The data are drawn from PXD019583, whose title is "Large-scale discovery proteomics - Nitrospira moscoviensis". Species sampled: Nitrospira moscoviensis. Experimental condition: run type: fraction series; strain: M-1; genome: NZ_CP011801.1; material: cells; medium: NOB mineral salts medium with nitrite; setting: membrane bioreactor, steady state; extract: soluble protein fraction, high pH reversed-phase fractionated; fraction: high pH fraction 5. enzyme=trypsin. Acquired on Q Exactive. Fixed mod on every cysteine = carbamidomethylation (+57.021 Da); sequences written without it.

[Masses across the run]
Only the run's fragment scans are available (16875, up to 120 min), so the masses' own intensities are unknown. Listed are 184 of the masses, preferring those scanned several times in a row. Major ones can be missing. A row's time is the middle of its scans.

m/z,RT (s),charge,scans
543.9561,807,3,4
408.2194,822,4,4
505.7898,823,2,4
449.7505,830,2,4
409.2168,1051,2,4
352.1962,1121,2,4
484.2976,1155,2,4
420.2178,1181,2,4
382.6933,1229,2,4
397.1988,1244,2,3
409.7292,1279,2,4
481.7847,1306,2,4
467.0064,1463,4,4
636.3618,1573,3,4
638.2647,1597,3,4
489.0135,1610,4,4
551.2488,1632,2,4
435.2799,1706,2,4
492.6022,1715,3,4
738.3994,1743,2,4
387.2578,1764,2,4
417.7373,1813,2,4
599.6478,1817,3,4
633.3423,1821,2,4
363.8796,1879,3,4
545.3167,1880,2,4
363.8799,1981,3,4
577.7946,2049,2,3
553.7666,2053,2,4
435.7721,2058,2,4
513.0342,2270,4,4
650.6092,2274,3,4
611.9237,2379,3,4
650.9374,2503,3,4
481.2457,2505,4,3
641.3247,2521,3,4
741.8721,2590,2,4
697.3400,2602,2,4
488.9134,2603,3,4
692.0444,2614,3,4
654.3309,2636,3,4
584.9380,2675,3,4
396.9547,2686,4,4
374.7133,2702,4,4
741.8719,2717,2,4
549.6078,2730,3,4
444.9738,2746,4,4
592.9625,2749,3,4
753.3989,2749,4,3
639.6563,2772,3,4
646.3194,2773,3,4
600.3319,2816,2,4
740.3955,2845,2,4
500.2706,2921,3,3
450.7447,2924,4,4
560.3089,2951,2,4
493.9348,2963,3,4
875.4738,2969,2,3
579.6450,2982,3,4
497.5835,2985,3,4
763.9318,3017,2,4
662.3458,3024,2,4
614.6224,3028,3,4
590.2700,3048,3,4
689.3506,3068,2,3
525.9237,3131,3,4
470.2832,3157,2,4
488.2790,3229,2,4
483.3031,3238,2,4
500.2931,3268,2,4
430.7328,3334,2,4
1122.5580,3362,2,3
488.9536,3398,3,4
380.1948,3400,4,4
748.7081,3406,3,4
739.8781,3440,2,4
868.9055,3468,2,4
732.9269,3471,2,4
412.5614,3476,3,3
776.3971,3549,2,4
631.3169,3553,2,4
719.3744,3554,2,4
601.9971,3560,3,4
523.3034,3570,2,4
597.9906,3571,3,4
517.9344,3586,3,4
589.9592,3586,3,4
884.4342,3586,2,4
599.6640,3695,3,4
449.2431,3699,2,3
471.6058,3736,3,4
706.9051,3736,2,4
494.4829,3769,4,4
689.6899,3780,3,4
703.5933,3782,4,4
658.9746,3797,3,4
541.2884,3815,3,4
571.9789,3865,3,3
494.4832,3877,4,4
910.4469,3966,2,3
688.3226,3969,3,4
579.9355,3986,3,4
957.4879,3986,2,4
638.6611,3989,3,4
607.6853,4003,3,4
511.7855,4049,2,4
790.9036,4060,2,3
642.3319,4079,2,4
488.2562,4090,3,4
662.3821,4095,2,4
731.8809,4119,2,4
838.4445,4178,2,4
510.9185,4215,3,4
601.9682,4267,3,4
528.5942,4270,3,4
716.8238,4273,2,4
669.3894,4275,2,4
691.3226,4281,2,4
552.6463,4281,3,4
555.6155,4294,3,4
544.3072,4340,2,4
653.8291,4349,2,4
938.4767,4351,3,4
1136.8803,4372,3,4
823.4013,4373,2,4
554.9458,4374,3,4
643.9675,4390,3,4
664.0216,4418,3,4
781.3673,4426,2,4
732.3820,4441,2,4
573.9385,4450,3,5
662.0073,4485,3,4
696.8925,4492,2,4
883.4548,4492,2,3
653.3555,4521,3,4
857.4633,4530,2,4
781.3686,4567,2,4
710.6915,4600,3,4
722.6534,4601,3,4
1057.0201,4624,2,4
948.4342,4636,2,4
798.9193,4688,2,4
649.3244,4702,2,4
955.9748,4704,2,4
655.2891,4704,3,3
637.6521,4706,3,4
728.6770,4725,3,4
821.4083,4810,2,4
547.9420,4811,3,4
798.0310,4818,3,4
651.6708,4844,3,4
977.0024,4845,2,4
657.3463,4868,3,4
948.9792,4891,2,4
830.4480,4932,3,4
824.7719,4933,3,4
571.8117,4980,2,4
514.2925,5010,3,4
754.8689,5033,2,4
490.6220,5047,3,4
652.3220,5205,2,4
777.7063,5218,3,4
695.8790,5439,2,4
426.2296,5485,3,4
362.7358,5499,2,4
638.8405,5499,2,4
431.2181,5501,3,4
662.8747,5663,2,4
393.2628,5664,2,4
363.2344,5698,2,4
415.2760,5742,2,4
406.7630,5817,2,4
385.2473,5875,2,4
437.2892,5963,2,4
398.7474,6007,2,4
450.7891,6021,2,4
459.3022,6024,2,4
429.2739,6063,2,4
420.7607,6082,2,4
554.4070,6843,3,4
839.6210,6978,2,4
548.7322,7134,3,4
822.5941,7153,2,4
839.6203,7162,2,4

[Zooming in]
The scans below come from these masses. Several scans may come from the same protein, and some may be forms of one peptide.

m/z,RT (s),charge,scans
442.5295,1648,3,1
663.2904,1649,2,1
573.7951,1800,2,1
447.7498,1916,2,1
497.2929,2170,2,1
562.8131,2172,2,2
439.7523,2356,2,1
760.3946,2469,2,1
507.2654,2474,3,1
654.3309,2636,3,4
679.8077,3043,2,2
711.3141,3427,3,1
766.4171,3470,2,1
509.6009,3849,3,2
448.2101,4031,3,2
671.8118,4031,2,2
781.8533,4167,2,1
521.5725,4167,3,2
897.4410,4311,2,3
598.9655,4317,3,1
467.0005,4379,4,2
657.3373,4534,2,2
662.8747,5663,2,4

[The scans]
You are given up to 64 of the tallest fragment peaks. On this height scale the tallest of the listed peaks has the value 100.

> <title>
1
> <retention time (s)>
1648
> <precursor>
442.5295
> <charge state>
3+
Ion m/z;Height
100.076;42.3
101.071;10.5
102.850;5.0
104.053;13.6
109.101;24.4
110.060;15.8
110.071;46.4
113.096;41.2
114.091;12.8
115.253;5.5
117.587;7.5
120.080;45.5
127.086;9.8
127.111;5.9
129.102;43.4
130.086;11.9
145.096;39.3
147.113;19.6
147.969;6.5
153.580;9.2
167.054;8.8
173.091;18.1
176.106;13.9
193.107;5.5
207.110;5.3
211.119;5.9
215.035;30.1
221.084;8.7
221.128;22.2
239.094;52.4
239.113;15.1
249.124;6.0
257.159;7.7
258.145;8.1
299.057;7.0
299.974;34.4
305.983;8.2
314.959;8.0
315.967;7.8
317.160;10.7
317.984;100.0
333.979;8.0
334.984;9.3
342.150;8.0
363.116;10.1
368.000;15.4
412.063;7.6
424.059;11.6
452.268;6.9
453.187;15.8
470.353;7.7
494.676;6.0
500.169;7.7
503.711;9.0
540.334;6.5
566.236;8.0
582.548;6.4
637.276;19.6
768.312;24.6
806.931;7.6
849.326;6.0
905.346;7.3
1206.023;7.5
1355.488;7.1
Best hit: ATFTHMACMQK [99%]
Fragment assignments: 110.071 [H immonium], 120.080 [F immonium], 129.102 [y1-H2O], 145.096 [a2], 768.312 [y6], 147.113 [y1], 637.276 [y5], 173.091 [b2], 453.187 [y7^2], 104.053 [M immonium], 130.086 [y1-NH3], 101.071 [Q immonium], 503.711 [y8^2], 258.145 [y2-NH3], 566.236 [y4], 257.159 [y2-H2O], 500.169 [internal HMAC]

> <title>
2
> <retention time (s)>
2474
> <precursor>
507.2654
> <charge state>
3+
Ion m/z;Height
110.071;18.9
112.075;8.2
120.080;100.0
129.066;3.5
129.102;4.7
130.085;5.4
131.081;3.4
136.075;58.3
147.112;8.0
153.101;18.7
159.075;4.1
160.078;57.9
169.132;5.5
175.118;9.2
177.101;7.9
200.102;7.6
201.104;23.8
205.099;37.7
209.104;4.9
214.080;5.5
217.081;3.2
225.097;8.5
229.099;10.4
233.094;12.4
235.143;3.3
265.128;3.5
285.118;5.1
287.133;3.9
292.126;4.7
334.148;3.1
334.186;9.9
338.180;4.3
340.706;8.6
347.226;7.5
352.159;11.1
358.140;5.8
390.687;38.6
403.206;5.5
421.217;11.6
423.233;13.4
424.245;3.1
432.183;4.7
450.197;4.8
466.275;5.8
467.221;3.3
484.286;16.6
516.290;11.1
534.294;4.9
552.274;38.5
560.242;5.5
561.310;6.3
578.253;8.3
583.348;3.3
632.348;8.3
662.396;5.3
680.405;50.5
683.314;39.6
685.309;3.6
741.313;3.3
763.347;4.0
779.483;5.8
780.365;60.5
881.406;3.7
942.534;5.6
Best hit: FGSSAQYVPVHSIK [99%]
Fragment assignments: 120.080 [F immonium], 136.075 [Y immonium], 680.405 [y6], 205.099 [b2], 110.071 [H immonium], 484.286 [y4], 421.217 [internal PVHS], 334.186 [internal PVH], 340.706 [y6^2], 225.097 [internal HS], 578.253 [b6], 147.112 [y1], 177.101 [a2], 200.102 [internal AQ], 347.226 [y3], 466.275 [y4-H2O], 779.483 [y7], 942.534 [y8], 560.242 [b6-H2O], 130.085 [y1-NH3], 662.396 [y6-H2O], 450.197 [b5], 292.126 [b3], 432.183 [b5-H2O], 129.102 [y1-H2O], 338.180 [internal HSI], 159.075 [internal SA], 287.133 [internal SAQ], 131.081 [internal SA-CO], 741.313 [b7], 583.348 [y5]
Further peaks fit a co-eluting peptide: MTPMETFR (2+), giving 175.118 [y1], 233.094 [b2], 423.233 [y3], 552.274 [y4], 683.314 [y5], 780.365 [y6]

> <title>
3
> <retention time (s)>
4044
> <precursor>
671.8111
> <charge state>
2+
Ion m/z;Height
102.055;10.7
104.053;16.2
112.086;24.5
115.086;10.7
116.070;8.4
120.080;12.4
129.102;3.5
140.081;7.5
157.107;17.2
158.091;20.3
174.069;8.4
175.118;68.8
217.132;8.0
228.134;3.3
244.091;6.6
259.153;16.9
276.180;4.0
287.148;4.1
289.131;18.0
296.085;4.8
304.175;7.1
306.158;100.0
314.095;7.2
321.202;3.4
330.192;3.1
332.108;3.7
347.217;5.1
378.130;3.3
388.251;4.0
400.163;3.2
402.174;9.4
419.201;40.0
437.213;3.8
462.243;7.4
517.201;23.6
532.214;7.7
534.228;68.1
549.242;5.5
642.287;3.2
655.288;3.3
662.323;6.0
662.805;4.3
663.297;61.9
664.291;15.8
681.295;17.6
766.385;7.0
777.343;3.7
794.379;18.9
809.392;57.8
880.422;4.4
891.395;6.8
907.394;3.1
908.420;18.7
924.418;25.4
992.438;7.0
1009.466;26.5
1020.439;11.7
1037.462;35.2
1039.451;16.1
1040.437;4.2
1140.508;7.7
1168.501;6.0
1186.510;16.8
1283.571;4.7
Best hit: RFDDFLNEMR [99%]
Fragment assignments: 306.158 [y2], 175.118 [y1], 534.228 [b4], 663.297 [parent-NH3^2], 809.392 [y6], 419.201 [b3], 1037.462 [b8], 1009.466 [a8], 924.418 [y7], 112.086 [R-NH3 immonium], 517.201 [b4-NH3], 158.091 [y1-NH3], 794.379 [b6], 908.420 [b7], 289.131 [y2-NH3], 681.295 [b5], 157.107 [y1-H2O], 1186.510 [y9], 104.053 [M immonium], 1039.451 [y8], 120.080 [F immonium], 1020.439 [b8-NH3], 102.055 [E immonium], 402.174 [b3-NH3], 532.214 [y4-NH3], 1140.508 [a9], 304.175 [b2], 766.385 [a6], 891.395 [b7-NH3], 244.091 [internal NE], 1168.501 [b9], 662.323 [y5], 549.242 [y4], 880.422 [a7], 662.805 [parent-H2O^2], 287.148 [b2-NH3], 276.180 [a2], 228.134 [internal LN], 378.130 [internal FDD], 907.394 [y7-NH3]

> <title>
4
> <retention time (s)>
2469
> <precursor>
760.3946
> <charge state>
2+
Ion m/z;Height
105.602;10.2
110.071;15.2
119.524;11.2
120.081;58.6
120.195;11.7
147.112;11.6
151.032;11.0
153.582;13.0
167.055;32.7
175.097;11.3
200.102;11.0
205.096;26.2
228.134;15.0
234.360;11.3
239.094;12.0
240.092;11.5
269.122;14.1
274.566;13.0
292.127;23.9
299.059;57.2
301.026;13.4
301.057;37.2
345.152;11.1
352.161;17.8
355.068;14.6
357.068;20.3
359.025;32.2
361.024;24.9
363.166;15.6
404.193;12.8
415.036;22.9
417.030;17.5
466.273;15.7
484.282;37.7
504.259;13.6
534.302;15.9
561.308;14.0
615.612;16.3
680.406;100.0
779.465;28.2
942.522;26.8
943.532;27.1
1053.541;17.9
Same neutral mass as scan 2, at another charge and at about the same time. Recurring here: scan 2's b2, b3, y1, y4, y6, y7 and y8.
Best hit: FGSSAQYVPVHSIK [90%]
Fragment assignments: 680.406 [y6], 120.081 [F immonium], 484.282 [y4], 779.465 [y7], 943.532 [y8 isotope], 942.522 [y8], 205.096 [b2], 292.127 [b3], 534.302 [internal PVHSI], 466.273 [y4-H2O], 363.166 [internal AQY], 110.071 [H immonium], 147.112 [y1]

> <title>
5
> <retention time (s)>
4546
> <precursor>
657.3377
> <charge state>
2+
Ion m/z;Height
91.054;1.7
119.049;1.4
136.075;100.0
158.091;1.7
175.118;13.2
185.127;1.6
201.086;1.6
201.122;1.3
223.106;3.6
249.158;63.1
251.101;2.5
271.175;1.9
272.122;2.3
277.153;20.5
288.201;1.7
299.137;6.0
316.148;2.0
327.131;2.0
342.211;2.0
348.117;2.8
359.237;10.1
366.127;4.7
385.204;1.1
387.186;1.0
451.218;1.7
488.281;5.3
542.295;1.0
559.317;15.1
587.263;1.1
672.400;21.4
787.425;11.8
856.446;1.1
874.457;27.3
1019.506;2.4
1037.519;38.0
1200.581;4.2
Best hit: LYYSDIAEALR [99%]
Fragment assignments: 136.075 [Y immonium], 249.158 [a2], 1037.519 [y9], 874.457 [y8], 672.400 [y6], 277.153 [b2], 559.317 [y5], 175.118 [y1], 787.425 [y7], 359.237 [y3], 299.137 [internal YY-CO], 488.281 [y4], 366.127 [internal YSD], 1200.581 [y10], 223.106 [internal YS-CO], 348.117 [internal YSD-H2O], 251.101 [internal YS], 1019.506 [y9-H2O], 272.122 [internal AEA], 342.211 [y3-NH3], 316.148 [internal SDI], 327.131 [internal YY], 271.175 [y2-NH3], 158.091 [y1-NH3], 288.201 [y2], 185.127 [internal IA], 201.086 [internal AE], 385.204 [internal IAEA], 856.446 [y8-H2O], 387.186 [internal SDIA], 542.295 [y5-NH3]

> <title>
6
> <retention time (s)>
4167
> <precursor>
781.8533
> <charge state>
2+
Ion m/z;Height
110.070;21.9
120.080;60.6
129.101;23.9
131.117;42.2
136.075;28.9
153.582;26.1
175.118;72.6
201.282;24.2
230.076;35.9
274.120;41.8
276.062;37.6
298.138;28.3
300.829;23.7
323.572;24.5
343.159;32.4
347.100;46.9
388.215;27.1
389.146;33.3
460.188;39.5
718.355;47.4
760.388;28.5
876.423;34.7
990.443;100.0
Best hit: LCDAIDDVMAFHR [99%]
Fragment assignments: 990.443 [y8], 175.118 [y1], 120.080 [F immonium], 347.100 [internal CDA], 274.120 [b2], 460.188 [b4], 276.062 [internal CD], 389.146 [b3], 760.388 [y6], 110.070 [H immonium]

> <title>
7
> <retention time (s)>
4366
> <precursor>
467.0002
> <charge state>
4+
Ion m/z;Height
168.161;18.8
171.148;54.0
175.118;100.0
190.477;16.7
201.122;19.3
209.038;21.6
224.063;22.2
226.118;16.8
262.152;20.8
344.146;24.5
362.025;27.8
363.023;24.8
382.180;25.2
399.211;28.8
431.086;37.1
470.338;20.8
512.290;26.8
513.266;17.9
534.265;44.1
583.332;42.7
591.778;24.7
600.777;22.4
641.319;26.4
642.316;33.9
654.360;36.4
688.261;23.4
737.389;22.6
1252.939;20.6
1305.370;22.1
Best hit: ENRIELLDDLAALHSR [90%]
Fragment assignments: 175.118 [y1], 583.332 [y5], 654.360 [y6], 642.316 [b5], 399.211 [y3], 512.290 [y4], 382.180 [b3-H2O], 737.389 [b6-H2O], 262.152 [y2], 513.266 [b4]

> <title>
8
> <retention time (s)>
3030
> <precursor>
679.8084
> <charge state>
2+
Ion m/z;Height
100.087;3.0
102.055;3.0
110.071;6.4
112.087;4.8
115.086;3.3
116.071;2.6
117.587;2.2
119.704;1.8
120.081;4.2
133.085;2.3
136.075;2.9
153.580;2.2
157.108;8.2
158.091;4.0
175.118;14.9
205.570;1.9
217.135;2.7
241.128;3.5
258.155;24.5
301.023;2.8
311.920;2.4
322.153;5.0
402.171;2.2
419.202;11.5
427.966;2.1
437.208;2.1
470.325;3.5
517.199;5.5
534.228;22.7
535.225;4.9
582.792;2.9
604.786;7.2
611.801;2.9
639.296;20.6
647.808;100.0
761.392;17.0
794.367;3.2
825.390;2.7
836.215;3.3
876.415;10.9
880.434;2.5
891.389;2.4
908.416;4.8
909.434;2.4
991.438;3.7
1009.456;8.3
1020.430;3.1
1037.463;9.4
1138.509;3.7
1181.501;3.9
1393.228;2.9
Against scan 3, the neutral mass is about 15.99 Da heavier. The peaks in common include that scan's b3, b4, b7, b8 and y1. Moved by the same mass: scan 3's y2 to 322.153, y6 to 825.390.
Best hit: RFDDFLNEM(ox)R [99%]
Fragment assignments: 647.808 [parent-CH4SO^2], 258.155 [y2-CH4SO], 534.228 [b4], 761.392 [y6-CH4SO], 175.118 [y1], 419.202 [b3], 876.415 [y7-CH4SO], 1037.463 [b8], 157.108 [y1-H2O], 517.199 [b4-NH3], 322.153 [y2], 112.087 [R-NH3 immonium], 908.416 [b7], 120.081 [F immonium], 158.091 [y1-NH3], 1138.509 [y9-CH4SO], 991.438 [y8-CH4SO], 1020.430 [b8-NH3], 102.055 [E immonium], 825.390 [y6], 891.389 [b7-NH3], 402.171 [b3-NH3]

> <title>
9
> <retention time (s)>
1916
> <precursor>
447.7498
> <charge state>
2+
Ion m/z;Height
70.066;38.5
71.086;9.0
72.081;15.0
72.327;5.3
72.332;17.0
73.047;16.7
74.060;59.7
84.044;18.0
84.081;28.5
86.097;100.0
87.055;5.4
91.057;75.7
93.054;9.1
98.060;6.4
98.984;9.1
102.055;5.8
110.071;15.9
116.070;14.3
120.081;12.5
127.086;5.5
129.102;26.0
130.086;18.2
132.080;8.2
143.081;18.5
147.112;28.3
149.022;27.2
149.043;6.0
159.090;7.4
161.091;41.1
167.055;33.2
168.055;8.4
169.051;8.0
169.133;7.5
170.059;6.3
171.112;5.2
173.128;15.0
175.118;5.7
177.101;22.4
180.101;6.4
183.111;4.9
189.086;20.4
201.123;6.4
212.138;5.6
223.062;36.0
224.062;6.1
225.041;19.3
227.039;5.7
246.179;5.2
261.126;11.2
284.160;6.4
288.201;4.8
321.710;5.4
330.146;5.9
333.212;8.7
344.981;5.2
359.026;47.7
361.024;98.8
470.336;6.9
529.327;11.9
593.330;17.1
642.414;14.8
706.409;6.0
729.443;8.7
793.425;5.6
Best hit: TSLM(ox)LSVK [99%]
Fragment assignments: 86.097 [L/I immonium], 74.060 [a1], 161.091 [a2], 84.081 [K-NH3 immonium], 147.112 [y1], 129.102 [y1-H2O], 189.086 [b2], 130.086 [y1-NH3], 593.330 [y5], 72.081 [V immonium], 642.414 [y6-CH4SO], 529.327 [y5-CH4SO], 333.212 [y3], 729.443 [y7-CH4SO], 284.160 [b3-H2O], 706.409 [y6], 246.179 [y2]

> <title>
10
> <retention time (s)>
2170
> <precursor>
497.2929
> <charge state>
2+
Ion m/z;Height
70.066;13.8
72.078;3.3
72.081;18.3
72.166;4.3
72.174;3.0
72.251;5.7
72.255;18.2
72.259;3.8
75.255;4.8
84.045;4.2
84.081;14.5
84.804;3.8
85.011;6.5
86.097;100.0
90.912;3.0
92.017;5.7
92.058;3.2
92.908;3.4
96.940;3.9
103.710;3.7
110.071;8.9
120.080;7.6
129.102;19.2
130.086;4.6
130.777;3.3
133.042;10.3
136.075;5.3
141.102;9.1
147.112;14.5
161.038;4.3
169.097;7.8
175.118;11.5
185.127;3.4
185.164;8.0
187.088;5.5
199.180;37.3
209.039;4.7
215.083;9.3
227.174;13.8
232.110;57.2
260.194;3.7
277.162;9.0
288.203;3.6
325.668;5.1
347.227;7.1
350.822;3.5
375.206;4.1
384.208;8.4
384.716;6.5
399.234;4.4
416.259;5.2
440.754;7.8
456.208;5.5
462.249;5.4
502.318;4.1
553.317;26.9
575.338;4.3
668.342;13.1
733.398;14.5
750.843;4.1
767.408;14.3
Best hit: ILVDHQIR [99%]
Fragment assignments: 86.097 [L/I immonium], 199.180 [a2], 553.317 [y4], 72.081 [V immonium], 767.408 [y6], 227.174 [b2], 668.342 [y5], 175.118 [y1], 277.162 [y4^2], 110.071 [H immonium], 384.208 [y6^2], 440.754 [y7^2], 416.259 [y3], 325.668 [y5-H2O^2], 399.234 [y3-NH3], 84.045 [Q-NH3 immonium], 375.206 [y6-H2O^2], 288.203 [y2]

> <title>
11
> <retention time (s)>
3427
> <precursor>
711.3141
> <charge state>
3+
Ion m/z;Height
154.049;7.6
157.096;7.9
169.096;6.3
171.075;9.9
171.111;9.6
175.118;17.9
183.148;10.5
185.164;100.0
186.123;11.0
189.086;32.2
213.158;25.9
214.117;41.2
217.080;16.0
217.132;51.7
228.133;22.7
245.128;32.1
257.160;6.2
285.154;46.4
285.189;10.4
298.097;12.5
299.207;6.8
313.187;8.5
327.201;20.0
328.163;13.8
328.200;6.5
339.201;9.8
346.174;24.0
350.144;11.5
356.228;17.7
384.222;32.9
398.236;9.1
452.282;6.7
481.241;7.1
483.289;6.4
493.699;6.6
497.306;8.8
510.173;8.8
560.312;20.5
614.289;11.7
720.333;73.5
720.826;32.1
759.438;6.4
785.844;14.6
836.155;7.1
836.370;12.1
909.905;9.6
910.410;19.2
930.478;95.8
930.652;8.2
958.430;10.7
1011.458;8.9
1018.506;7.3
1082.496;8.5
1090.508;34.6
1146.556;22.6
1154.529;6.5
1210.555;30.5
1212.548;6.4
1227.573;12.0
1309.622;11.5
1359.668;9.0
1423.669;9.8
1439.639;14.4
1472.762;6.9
Best hit: SEPFTMPDHCPICGSAVAR [99%]
Fragment assignments: 930.478 [y9], 720.333 [y7], 1090.508 [y10], 189.086 [a2], 1210.555 [y11-NH3], 346.174 [internal PFT], 560.312 [y6], 175.118 [y1], 217.080 [b2], 785.844 [y14^2], 1439.639 [y13], 328.163 [internal PFT-H2O], 836.370 [y15^2], 1227.573 [y11], 614.289 [y11^2], 350.144 [internal PDH], 958.430 [y17^2], 909.905 [y16^2], 510.173 [internal PDHC], 328.200 [y3-NH3]
Further peaks fit a co-eluting peptide: IVGGVAVINVGAATETEM(ox)KEK (3+), giving 213.158 [b2], 327.201 [b4], 497.306 [b6], 910.410 [y7], 1011.458 [y8], 1082.496 [y9], 1309.622 [y12], 1423.669 [y13]

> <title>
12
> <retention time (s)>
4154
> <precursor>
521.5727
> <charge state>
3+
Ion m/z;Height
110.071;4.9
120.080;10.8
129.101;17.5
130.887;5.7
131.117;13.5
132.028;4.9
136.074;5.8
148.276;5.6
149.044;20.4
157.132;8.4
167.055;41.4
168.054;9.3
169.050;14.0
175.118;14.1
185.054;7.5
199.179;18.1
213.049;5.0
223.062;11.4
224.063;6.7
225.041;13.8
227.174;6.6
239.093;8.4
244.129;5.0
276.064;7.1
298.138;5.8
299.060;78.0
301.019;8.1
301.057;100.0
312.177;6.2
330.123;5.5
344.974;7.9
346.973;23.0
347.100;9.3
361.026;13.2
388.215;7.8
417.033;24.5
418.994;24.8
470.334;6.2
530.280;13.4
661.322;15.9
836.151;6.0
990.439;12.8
Best hit: LCDAIDDVMAFHR [90%]
Fragment assignments: 661.322 [y5], 175.118 [y1], 530.280 [y4], 990.439 [y8], 120.080 [F immonium], 312.177 [y2], 110.071 [H immonium]

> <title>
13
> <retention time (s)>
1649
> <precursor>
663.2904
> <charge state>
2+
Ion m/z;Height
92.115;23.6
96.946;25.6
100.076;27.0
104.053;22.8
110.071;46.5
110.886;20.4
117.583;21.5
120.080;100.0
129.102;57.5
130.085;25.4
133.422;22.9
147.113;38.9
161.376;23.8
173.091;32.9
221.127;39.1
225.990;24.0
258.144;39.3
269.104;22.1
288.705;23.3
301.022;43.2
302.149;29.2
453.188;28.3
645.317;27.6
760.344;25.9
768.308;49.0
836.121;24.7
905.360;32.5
The same neutral mass as scan 1, at another charge and at about the same time. Shared peaks include that scan's b2, y1, y6 and y7^2.
Best hit: ATFTHMACMQK [99%]
Fragment assignments: 120.080 [F immonium], 129.102 [y1-H2O], 768.308 [y6], 110.071 [H immonium], 258.144 [y2-NH3], 147.113 [y1], 173.091 [b2], 905.360 [y7], 302.149 [b3-H2O], 453.188 [y7^2], 760.344 [b7], 130.085 [y1-NH3], 104.053 [M immonium], 269.104 [internal HM]

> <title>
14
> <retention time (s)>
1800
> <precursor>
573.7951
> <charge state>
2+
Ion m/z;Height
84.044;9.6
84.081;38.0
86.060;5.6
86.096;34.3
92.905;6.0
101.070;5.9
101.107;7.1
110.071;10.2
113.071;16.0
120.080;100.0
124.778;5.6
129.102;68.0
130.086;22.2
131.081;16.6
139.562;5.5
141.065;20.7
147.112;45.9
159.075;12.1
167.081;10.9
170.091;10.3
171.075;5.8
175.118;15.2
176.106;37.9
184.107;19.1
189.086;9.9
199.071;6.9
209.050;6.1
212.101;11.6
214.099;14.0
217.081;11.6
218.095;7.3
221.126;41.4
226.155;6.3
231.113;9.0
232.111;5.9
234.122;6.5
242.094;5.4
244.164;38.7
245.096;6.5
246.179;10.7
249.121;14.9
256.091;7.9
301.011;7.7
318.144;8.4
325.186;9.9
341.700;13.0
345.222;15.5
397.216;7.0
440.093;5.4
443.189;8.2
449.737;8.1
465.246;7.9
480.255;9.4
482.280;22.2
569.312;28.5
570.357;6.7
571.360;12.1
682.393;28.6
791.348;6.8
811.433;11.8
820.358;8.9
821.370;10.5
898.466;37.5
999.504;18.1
Best hit: FTSELSHGLR [99%]
Fragment assignments: 120.080 [F immonium], 221.126 [a2], 898.466 [y8], 86.096 [L/I immonium], 682.393 [y6], 569.312 [y5], 482.280 [y4], 999.504 [y9], 345.222 [y3], 175.118 [y1], 249.121 [b2], 341.700 [y6^2], 811.433 [y7], 217.081 [internal SE], 110.071 [H immonium], 189.086 [internal TS], 84.044 [E-H2O immonium], 231.113 [b2-H2O], 318.144 [b3-H2O], 449.737 [y8^2], 397.216 [y7-H2O^2], 199.071 [internal SE-H2O], 171.075 [internal TS-H2O]

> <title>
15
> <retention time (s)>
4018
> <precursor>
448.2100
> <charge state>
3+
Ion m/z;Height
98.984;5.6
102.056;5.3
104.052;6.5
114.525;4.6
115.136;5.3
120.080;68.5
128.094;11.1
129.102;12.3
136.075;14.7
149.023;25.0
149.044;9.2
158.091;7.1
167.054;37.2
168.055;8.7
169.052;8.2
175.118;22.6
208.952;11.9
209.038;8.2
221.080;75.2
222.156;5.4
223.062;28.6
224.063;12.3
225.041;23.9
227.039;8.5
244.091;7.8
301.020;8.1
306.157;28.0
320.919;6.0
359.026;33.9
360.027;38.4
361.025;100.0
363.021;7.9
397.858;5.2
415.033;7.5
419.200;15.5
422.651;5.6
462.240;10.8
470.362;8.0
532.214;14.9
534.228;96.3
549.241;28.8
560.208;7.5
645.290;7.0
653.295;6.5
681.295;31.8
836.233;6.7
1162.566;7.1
The same neutral mass as scan 3, at another charge and at about the same time. Recurring here: scan 3's b3, b4, b5, y1, y2 and y4.
Best hit: RFDDFLNEMR [99%]
Fragment assignments: 534.228 [b4], 120.080 [F immonium], 681.295 [b5], 549.241 [y4], 306.157 [y2], 175.118 [y1], 419.200 [b3], 532.214 [y4-NH3], 158.091 [y1-NH3], 653.295 [a5], 104.052 [M immonium], 102.056 [E immonium]

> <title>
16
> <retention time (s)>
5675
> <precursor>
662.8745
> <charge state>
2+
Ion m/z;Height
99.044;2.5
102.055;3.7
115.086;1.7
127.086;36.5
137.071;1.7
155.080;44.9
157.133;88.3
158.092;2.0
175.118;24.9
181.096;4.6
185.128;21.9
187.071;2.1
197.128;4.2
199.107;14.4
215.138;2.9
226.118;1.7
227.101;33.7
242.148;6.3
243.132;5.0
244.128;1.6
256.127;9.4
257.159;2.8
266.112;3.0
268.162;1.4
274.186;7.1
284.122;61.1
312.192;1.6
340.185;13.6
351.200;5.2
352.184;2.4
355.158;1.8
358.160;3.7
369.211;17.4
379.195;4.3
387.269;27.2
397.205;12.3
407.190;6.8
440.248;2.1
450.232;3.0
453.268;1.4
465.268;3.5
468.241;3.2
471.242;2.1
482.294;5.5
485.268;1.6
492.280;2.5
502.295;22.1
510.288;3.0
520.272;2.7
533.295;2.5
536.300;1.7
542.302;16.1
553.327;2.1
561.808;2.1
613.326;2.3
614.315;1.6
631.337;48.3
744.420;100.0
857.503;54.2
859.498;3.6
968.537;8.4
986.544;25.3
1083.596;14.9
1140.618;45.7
Best hit: AIGPEILEDLVR [99%]
Fragment assignments: 744.420 [y6], 157.133 [a2], 284.122 [internal GPE], 857.503 [y7], 631.337 [y5], 1140.618 [y10], 155.080 [internal GP], 127.086 [internal GP-CO], 227.101 [internal PE], 387.269 [y3], 986.544 [y8], 175.118 [y1], 502.295 [y4], 185.128 [b2], 542.302 [y9^2], 1083.596 [y9], 199.107 [internal PE-CO], 340.185 [internal PEI], 397.205 [internal IGPE], 968.537 [y8-H2O], 274.186 [y2], 242.148 [b3], 243.132 [internal EI], 102.055 [E immonium], 358.160 [internal LED], 468.241 [b5], 450.232 [b5-H2O], 266.112 [internal GPE-H2O], 215.138 [internal EI-CO], 257.159 [y2-NH3], 533.295 [y9-H2O^2], 613.326 [y5-H2O], 471.242 [internal ILED], 561.808 [y10-H2O^2], 440.248 [a5], 158.092 [y1-NH3], 485.268 [y4-NH3], 614.315 [y5-NH3], 268.162 [internal IGP], 453.268 [internal PEIL]

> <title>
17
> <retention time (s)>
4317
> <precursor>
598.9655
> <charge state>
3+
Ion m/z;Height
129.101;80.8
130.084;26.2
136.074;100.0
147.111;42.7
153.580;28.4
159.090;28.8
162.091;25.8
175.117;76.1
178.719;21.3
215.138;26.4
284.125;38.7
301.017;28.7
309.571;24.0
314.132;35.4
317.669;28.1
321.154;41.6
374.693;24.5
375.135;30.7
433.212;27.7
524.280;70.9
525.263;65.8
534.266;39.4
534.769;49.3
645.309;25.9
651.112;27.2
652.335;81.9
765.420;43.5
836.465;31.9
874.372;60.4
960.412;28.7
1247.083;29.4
Best hit: QNTGPFPTDAIQSVYR with an M+1 precursor [90%]
Fragment assignments: 136.074 [Y immonium], 652.335 [y5], 175.117 [y1], 524.280 [y4], 765.420 [y6], 321.154 [y2-NH3], 314.132 [internal PTD], 836.465 [y7], 317.669 [y5-H2O^2], 645.309 [b6], 374.693 [y6-NH3^2]

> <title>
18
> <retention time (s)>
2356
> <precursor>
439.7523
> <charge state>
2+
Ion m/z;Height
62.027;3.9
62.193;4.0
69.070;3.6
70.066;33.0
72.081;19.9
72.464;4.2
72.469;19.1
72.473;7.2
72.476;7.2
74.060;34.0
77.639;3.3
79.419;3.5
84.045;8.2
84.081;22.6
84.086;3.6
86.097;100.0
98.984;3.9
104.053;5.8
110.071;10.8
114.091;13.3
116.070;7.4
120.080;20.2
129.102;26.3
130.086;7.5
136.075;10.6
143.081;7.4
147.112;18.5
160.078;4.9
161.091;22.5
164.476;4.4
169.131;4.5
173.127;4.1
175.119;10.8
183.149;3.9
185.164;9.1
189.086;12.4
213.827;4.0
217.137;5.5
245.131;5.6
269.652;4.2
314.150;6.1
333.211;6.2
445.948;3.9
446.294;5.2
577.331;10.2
Against scan 9, the neutral mass is about 16.00 Da lighter. Shared peaks include that scan's b2, y1 and y3. Moved by the same mass: that scan's y5 to 577.331.
Best hit: TSLMLSVK [99%]
Fragment assignments: 86.097 [L/I immonium], 74.060 [a1], 129.102 [y1-H2O], 84.081 [K-NH3 immonium], 161.091 [a2], 72.081 [V immonium], 147.112 [y1], 189.086 [b2], 577.331 [y5], 130.086 [y1-NH3], 333.211 [y3], 104.053 [M immonium], 245.131 [internal LM], 217.137 [internal LM-CO], 446.294 [y4]

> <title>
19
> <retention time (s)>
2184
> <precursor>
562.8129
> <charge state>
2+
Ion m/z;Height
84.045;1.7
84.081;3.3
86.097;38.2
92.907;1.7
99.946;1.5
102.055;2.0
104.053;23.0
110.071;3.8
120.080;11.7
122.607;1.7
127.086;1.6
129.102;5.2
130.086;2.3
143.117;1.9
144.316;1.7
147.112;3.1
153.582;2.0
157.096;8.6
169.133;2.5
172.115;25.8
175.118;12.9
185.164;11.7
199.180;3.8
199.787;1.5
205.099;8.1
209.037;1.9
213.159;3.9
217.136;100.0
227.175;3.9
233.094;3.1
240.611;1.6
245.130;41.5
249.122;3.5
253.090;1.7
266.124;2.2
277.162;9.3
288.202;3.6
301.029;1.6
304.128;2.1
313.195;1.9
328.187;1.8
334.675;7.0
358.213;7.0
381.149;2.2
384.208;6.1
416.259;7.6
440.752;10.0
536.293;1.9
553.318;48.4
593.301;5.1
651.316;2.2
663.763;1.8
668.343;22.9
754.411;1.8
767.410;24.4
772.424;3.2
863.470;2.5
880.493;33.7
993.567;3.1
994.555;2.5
Compared with scan 10, the neutral mass is about 131.04 Da heavier. Recurring here: scan 10's y2, y3, y4, y4^2, y5, y6, y6^2 and y7^2. Shifted by that mass: scan 10's b2 to 358.213 (b3 here).
Best hit: MILVDHQIR [99%]
Fragment assignments: 217.136 [a2], 553.318 [y4], 245.130 [b2], 86.097 [L/I immonium], 880.493 [y7], 767.410 [y6], 104.053 [M immonium], 668.343 [y5], 175.118 [y1], 185.164 [internal LV-CO], 440.752 [y7^2], 277.162 [y4^2], 416.259 [y3], 334.675 [y5^2], 358.213 [b3], 384.208 [y6^2], 213.159 [internal LV], 227.175 [internal IL], 199.180 [internal IL-CO], 110.071 [H immonium], 288.202 [y2], 863.470 [y7-NH3], 381.149 [internal DHQ], 266.124 [internal HQ], 651.316 [y5-NH3], 536.293 [y4-NH3], 328.187 [internal LVD], 253.090 [internal DH], 84.045 [Q-NH3 immonium]

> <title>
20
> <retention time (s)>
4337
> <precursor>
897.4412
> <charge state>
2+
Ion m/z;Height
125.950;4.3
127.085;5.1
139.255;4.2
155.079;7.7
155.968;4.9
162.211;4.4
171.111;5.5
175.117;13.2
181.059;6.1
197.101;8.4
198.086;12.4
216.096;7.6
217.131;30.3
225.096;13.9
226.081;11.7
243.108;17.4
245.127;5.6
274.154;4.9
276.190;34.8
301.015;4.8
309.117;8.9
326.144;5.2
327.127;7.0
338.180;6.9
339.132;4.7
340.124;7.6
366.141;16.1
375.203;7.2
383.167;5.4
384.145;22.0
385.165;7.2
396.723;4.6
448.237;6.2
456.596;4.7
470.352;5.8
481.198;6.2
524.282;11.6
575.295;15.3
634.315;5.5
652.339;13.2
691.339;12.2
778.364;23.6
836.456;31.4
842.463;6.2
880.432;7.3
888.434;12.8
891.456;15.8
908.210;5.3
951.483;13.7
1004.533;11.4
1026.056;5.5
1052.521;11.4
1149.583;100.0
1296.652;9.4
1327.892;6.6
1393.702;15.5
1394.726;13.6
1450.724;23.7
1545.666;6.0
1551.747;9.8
Best hit: QNTGPFPTDAIQSVYR [99%]
Fragment assignments: 1149.583 [y10], 836.456 [y7], 217.131 [internal PF-CO], 1450.724 [y13], 384.145 [b4-NH3], 243.108 [b2], 1393.702 [y12], 575.295 [y10^2], 225.096 [b2-H2O], 951.483 [y8], 652.339 [y5], 175.117 [y1], 888.434 [parent-H2O^2], 198.086 [internal NT-H2O], 226.081 [b2-NH3], 524.282 [y4], 1296.652 [y11], 155.079 [internal GP], 216.096 [internal NT], 327.127 [b3-NH3], 338.180 [y2], 481.198 [b5-NH3], 245.127 [internal PF], 383.167 [b4-H2O], 326.144 [b3-H2O], 127.085 [internal GP-CO]

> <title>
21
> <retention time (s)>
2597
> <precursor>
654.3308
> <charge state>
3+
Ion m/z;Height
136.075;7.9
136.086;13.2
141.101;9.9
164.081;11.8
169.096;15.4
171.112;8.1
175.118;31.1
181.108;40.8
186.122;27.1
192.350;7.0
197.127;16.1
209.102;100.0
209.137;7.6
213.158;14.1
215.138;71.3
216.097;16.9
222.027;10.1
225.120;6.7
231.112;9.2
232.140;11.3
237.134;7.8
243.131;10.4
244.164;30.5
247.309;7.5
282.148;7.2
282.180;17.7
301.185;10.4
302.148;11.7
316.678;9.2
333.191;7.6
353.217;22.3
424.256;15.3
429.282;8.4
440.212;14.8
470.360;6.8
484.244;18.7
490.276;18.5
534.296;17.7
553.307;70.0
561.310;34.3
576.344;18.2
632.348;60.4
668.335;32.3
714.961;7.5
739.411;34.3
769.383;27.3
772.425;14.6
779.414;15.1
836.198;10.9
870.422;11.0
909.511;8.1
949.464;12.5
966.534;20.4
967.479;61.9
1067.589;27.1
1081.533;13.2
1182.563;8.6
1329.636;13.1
Best hit: unknown

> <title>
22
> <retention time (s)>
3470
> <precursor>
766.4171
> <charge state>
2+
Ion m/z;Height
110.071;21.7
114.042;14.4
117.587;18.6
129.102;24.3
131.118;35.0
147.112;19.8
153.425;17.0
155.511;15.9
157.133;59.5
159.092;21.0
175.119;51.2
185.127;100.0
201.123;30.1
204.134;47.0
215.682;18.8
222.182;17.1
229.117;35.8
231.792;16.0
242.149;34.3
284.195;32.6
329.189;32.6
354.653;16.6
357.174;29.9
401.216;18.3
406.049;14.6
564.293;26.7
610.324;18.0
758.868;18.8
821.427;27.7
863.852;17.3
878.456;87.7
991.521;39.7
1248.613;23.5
Best hit: ALVEQLGGTVSSSVGK [90%]
Fragment assignments: 185.127 [b2], 878.456 [y10], 157.133 [a2], 204.134 [y2], 991.521 [y11], 229.117 [internal VE], 242.149 [internal QL], 284.195 [b3], 201.123 [internal TV], 357.174 [internal VEQ], 821.427 [y9], 564.293 [y6], 129.102 [y1-H2O], 1248.613 [y13], 147.112 [y1]

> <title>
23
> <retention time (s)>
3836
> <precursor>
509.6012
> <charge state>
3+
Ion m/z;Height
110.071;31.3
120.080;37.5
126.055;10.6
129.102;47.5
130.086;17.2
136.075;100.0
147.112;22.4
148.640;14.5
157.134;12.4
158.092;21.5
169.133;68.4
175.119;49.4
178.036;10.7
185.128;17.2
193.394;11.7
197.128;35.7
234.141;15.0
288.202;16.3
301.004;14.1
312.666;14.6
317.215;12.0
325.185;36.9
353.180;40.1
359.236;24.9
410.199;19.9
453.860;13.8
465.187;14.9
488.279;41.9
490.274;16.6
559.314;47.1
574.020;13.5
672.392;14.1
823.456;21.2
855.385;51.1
Relative to scan 5, this peptide measures about 213.12 Da heavier. Shared peaks include that scan's y1, y2, y3, y4, y5 and y6. Shifted by that mass: that scan's b2 to 490.274 (b4 here).
Best hit: GRLYYSDIAEALR [99%]
Fragment assignments: 136.075 [Y immonium], 855.385 [b7], 175.119 [y1], 559.314 [y5], 488.279 [y4], 359.236 [y3], 158.092 [y1-NH3], 185.128 [internal IA], 490.274 [b4], 288.202 [y2], 672.392 [y6], 157.134 [internal IA-CO]

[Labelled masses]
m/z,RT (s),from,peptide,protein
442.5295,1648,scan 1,ATFTHMACMQK,pheA
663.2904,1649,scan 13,ATFTHMACMQK,pheA
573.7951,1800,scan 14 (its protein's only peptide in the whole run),FTSELSHGLR,"DNA-binding transcriptional regulator, tetR-type (A0A0K2GI50) (rests on one peptide)"
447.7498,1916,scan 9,TSLM(ox)LSVK,pheA
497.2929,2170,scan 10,ILVDHQIR,Putative dCTP deaminase (A0A0K2GHR9)
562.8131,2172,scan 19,MILVDHQIR,Putative dCTP deaminase (A0A0K2GHR9)
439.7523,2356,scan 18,TSLMLSVK,pheA
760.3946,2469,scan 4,FGSSAQYVPVHSIK,pheA
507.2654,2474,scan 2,FGSSAQYVPVHSIK,pheA
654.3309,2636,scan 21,unknown,-
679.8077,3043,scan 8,RFDDFLNEM(ox)R,Putative dCTP deaminase (A0A0K2GHR9)
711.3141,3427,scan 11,SEPFTMPDHCPICGSAVAR,ligA
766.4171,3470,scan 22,ALVEQLGGTVSSSVGK,ligA
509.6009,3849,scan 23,GRLYYSDIAEALR,Putative dCTP deaminase (A0A0K2GHR9)
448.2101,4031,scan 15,RFDDFLNEMR,Putative dCTP deaminase (A0A0K2GHR9)
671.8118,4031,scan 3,RFDDFLNEMR,Putative dCTP deaminase (A0A0K2GHR9)
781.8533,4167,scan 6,LCDAIDDVMAFHR,ligA
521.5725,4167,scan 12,LCDAIDDVMAFHR,ligA
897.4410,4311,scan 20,QNTGPFPTDAIQSVYR,pheA
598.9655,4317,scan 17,QNTGPFPTDAIQSVYR with an M+1 precursor,pheA
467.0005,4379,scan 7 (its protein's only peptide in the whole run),ENRIELLDDLAALHSR,"Putative Regulatory protein, MerR family (A0A0K2G6L3) (rests on one peptide)"
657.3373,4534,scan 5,LYYSDIAEALR,Putative dCTP deaminase (A0A0K2GHR9)
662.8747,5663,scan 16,AIGPEILEDLVR,Putative dCTP deaminase (A0A0K2GHR9)

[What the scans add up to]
- Scans 1, 2, 4, 9, 13, 17, 18 and 20: 4 peptides of Bifunctional chorismate mutase/prephenate dehydratase (pheA, A0A0K2G777). These scans cover residues 62-77, 99-123 and 277-284 of its 358 residues.
- Scans 3, 5, 8, 10, 15, 16, 19 and 23: 6 peptides of Putative dCTP deaminase (NITMOv2_3786, A0A0K2GHR9). These scans cover residues 1-9, 159-170, 199-208 and 252-264 of its 304 residues.
- Scans 6, 11, 12 and 22: 3 peptides of DNA ligase (ligA, A0A0K2GCN1). These scans cover residues 293-305, 433-451 and 650-665 of its 707 residues.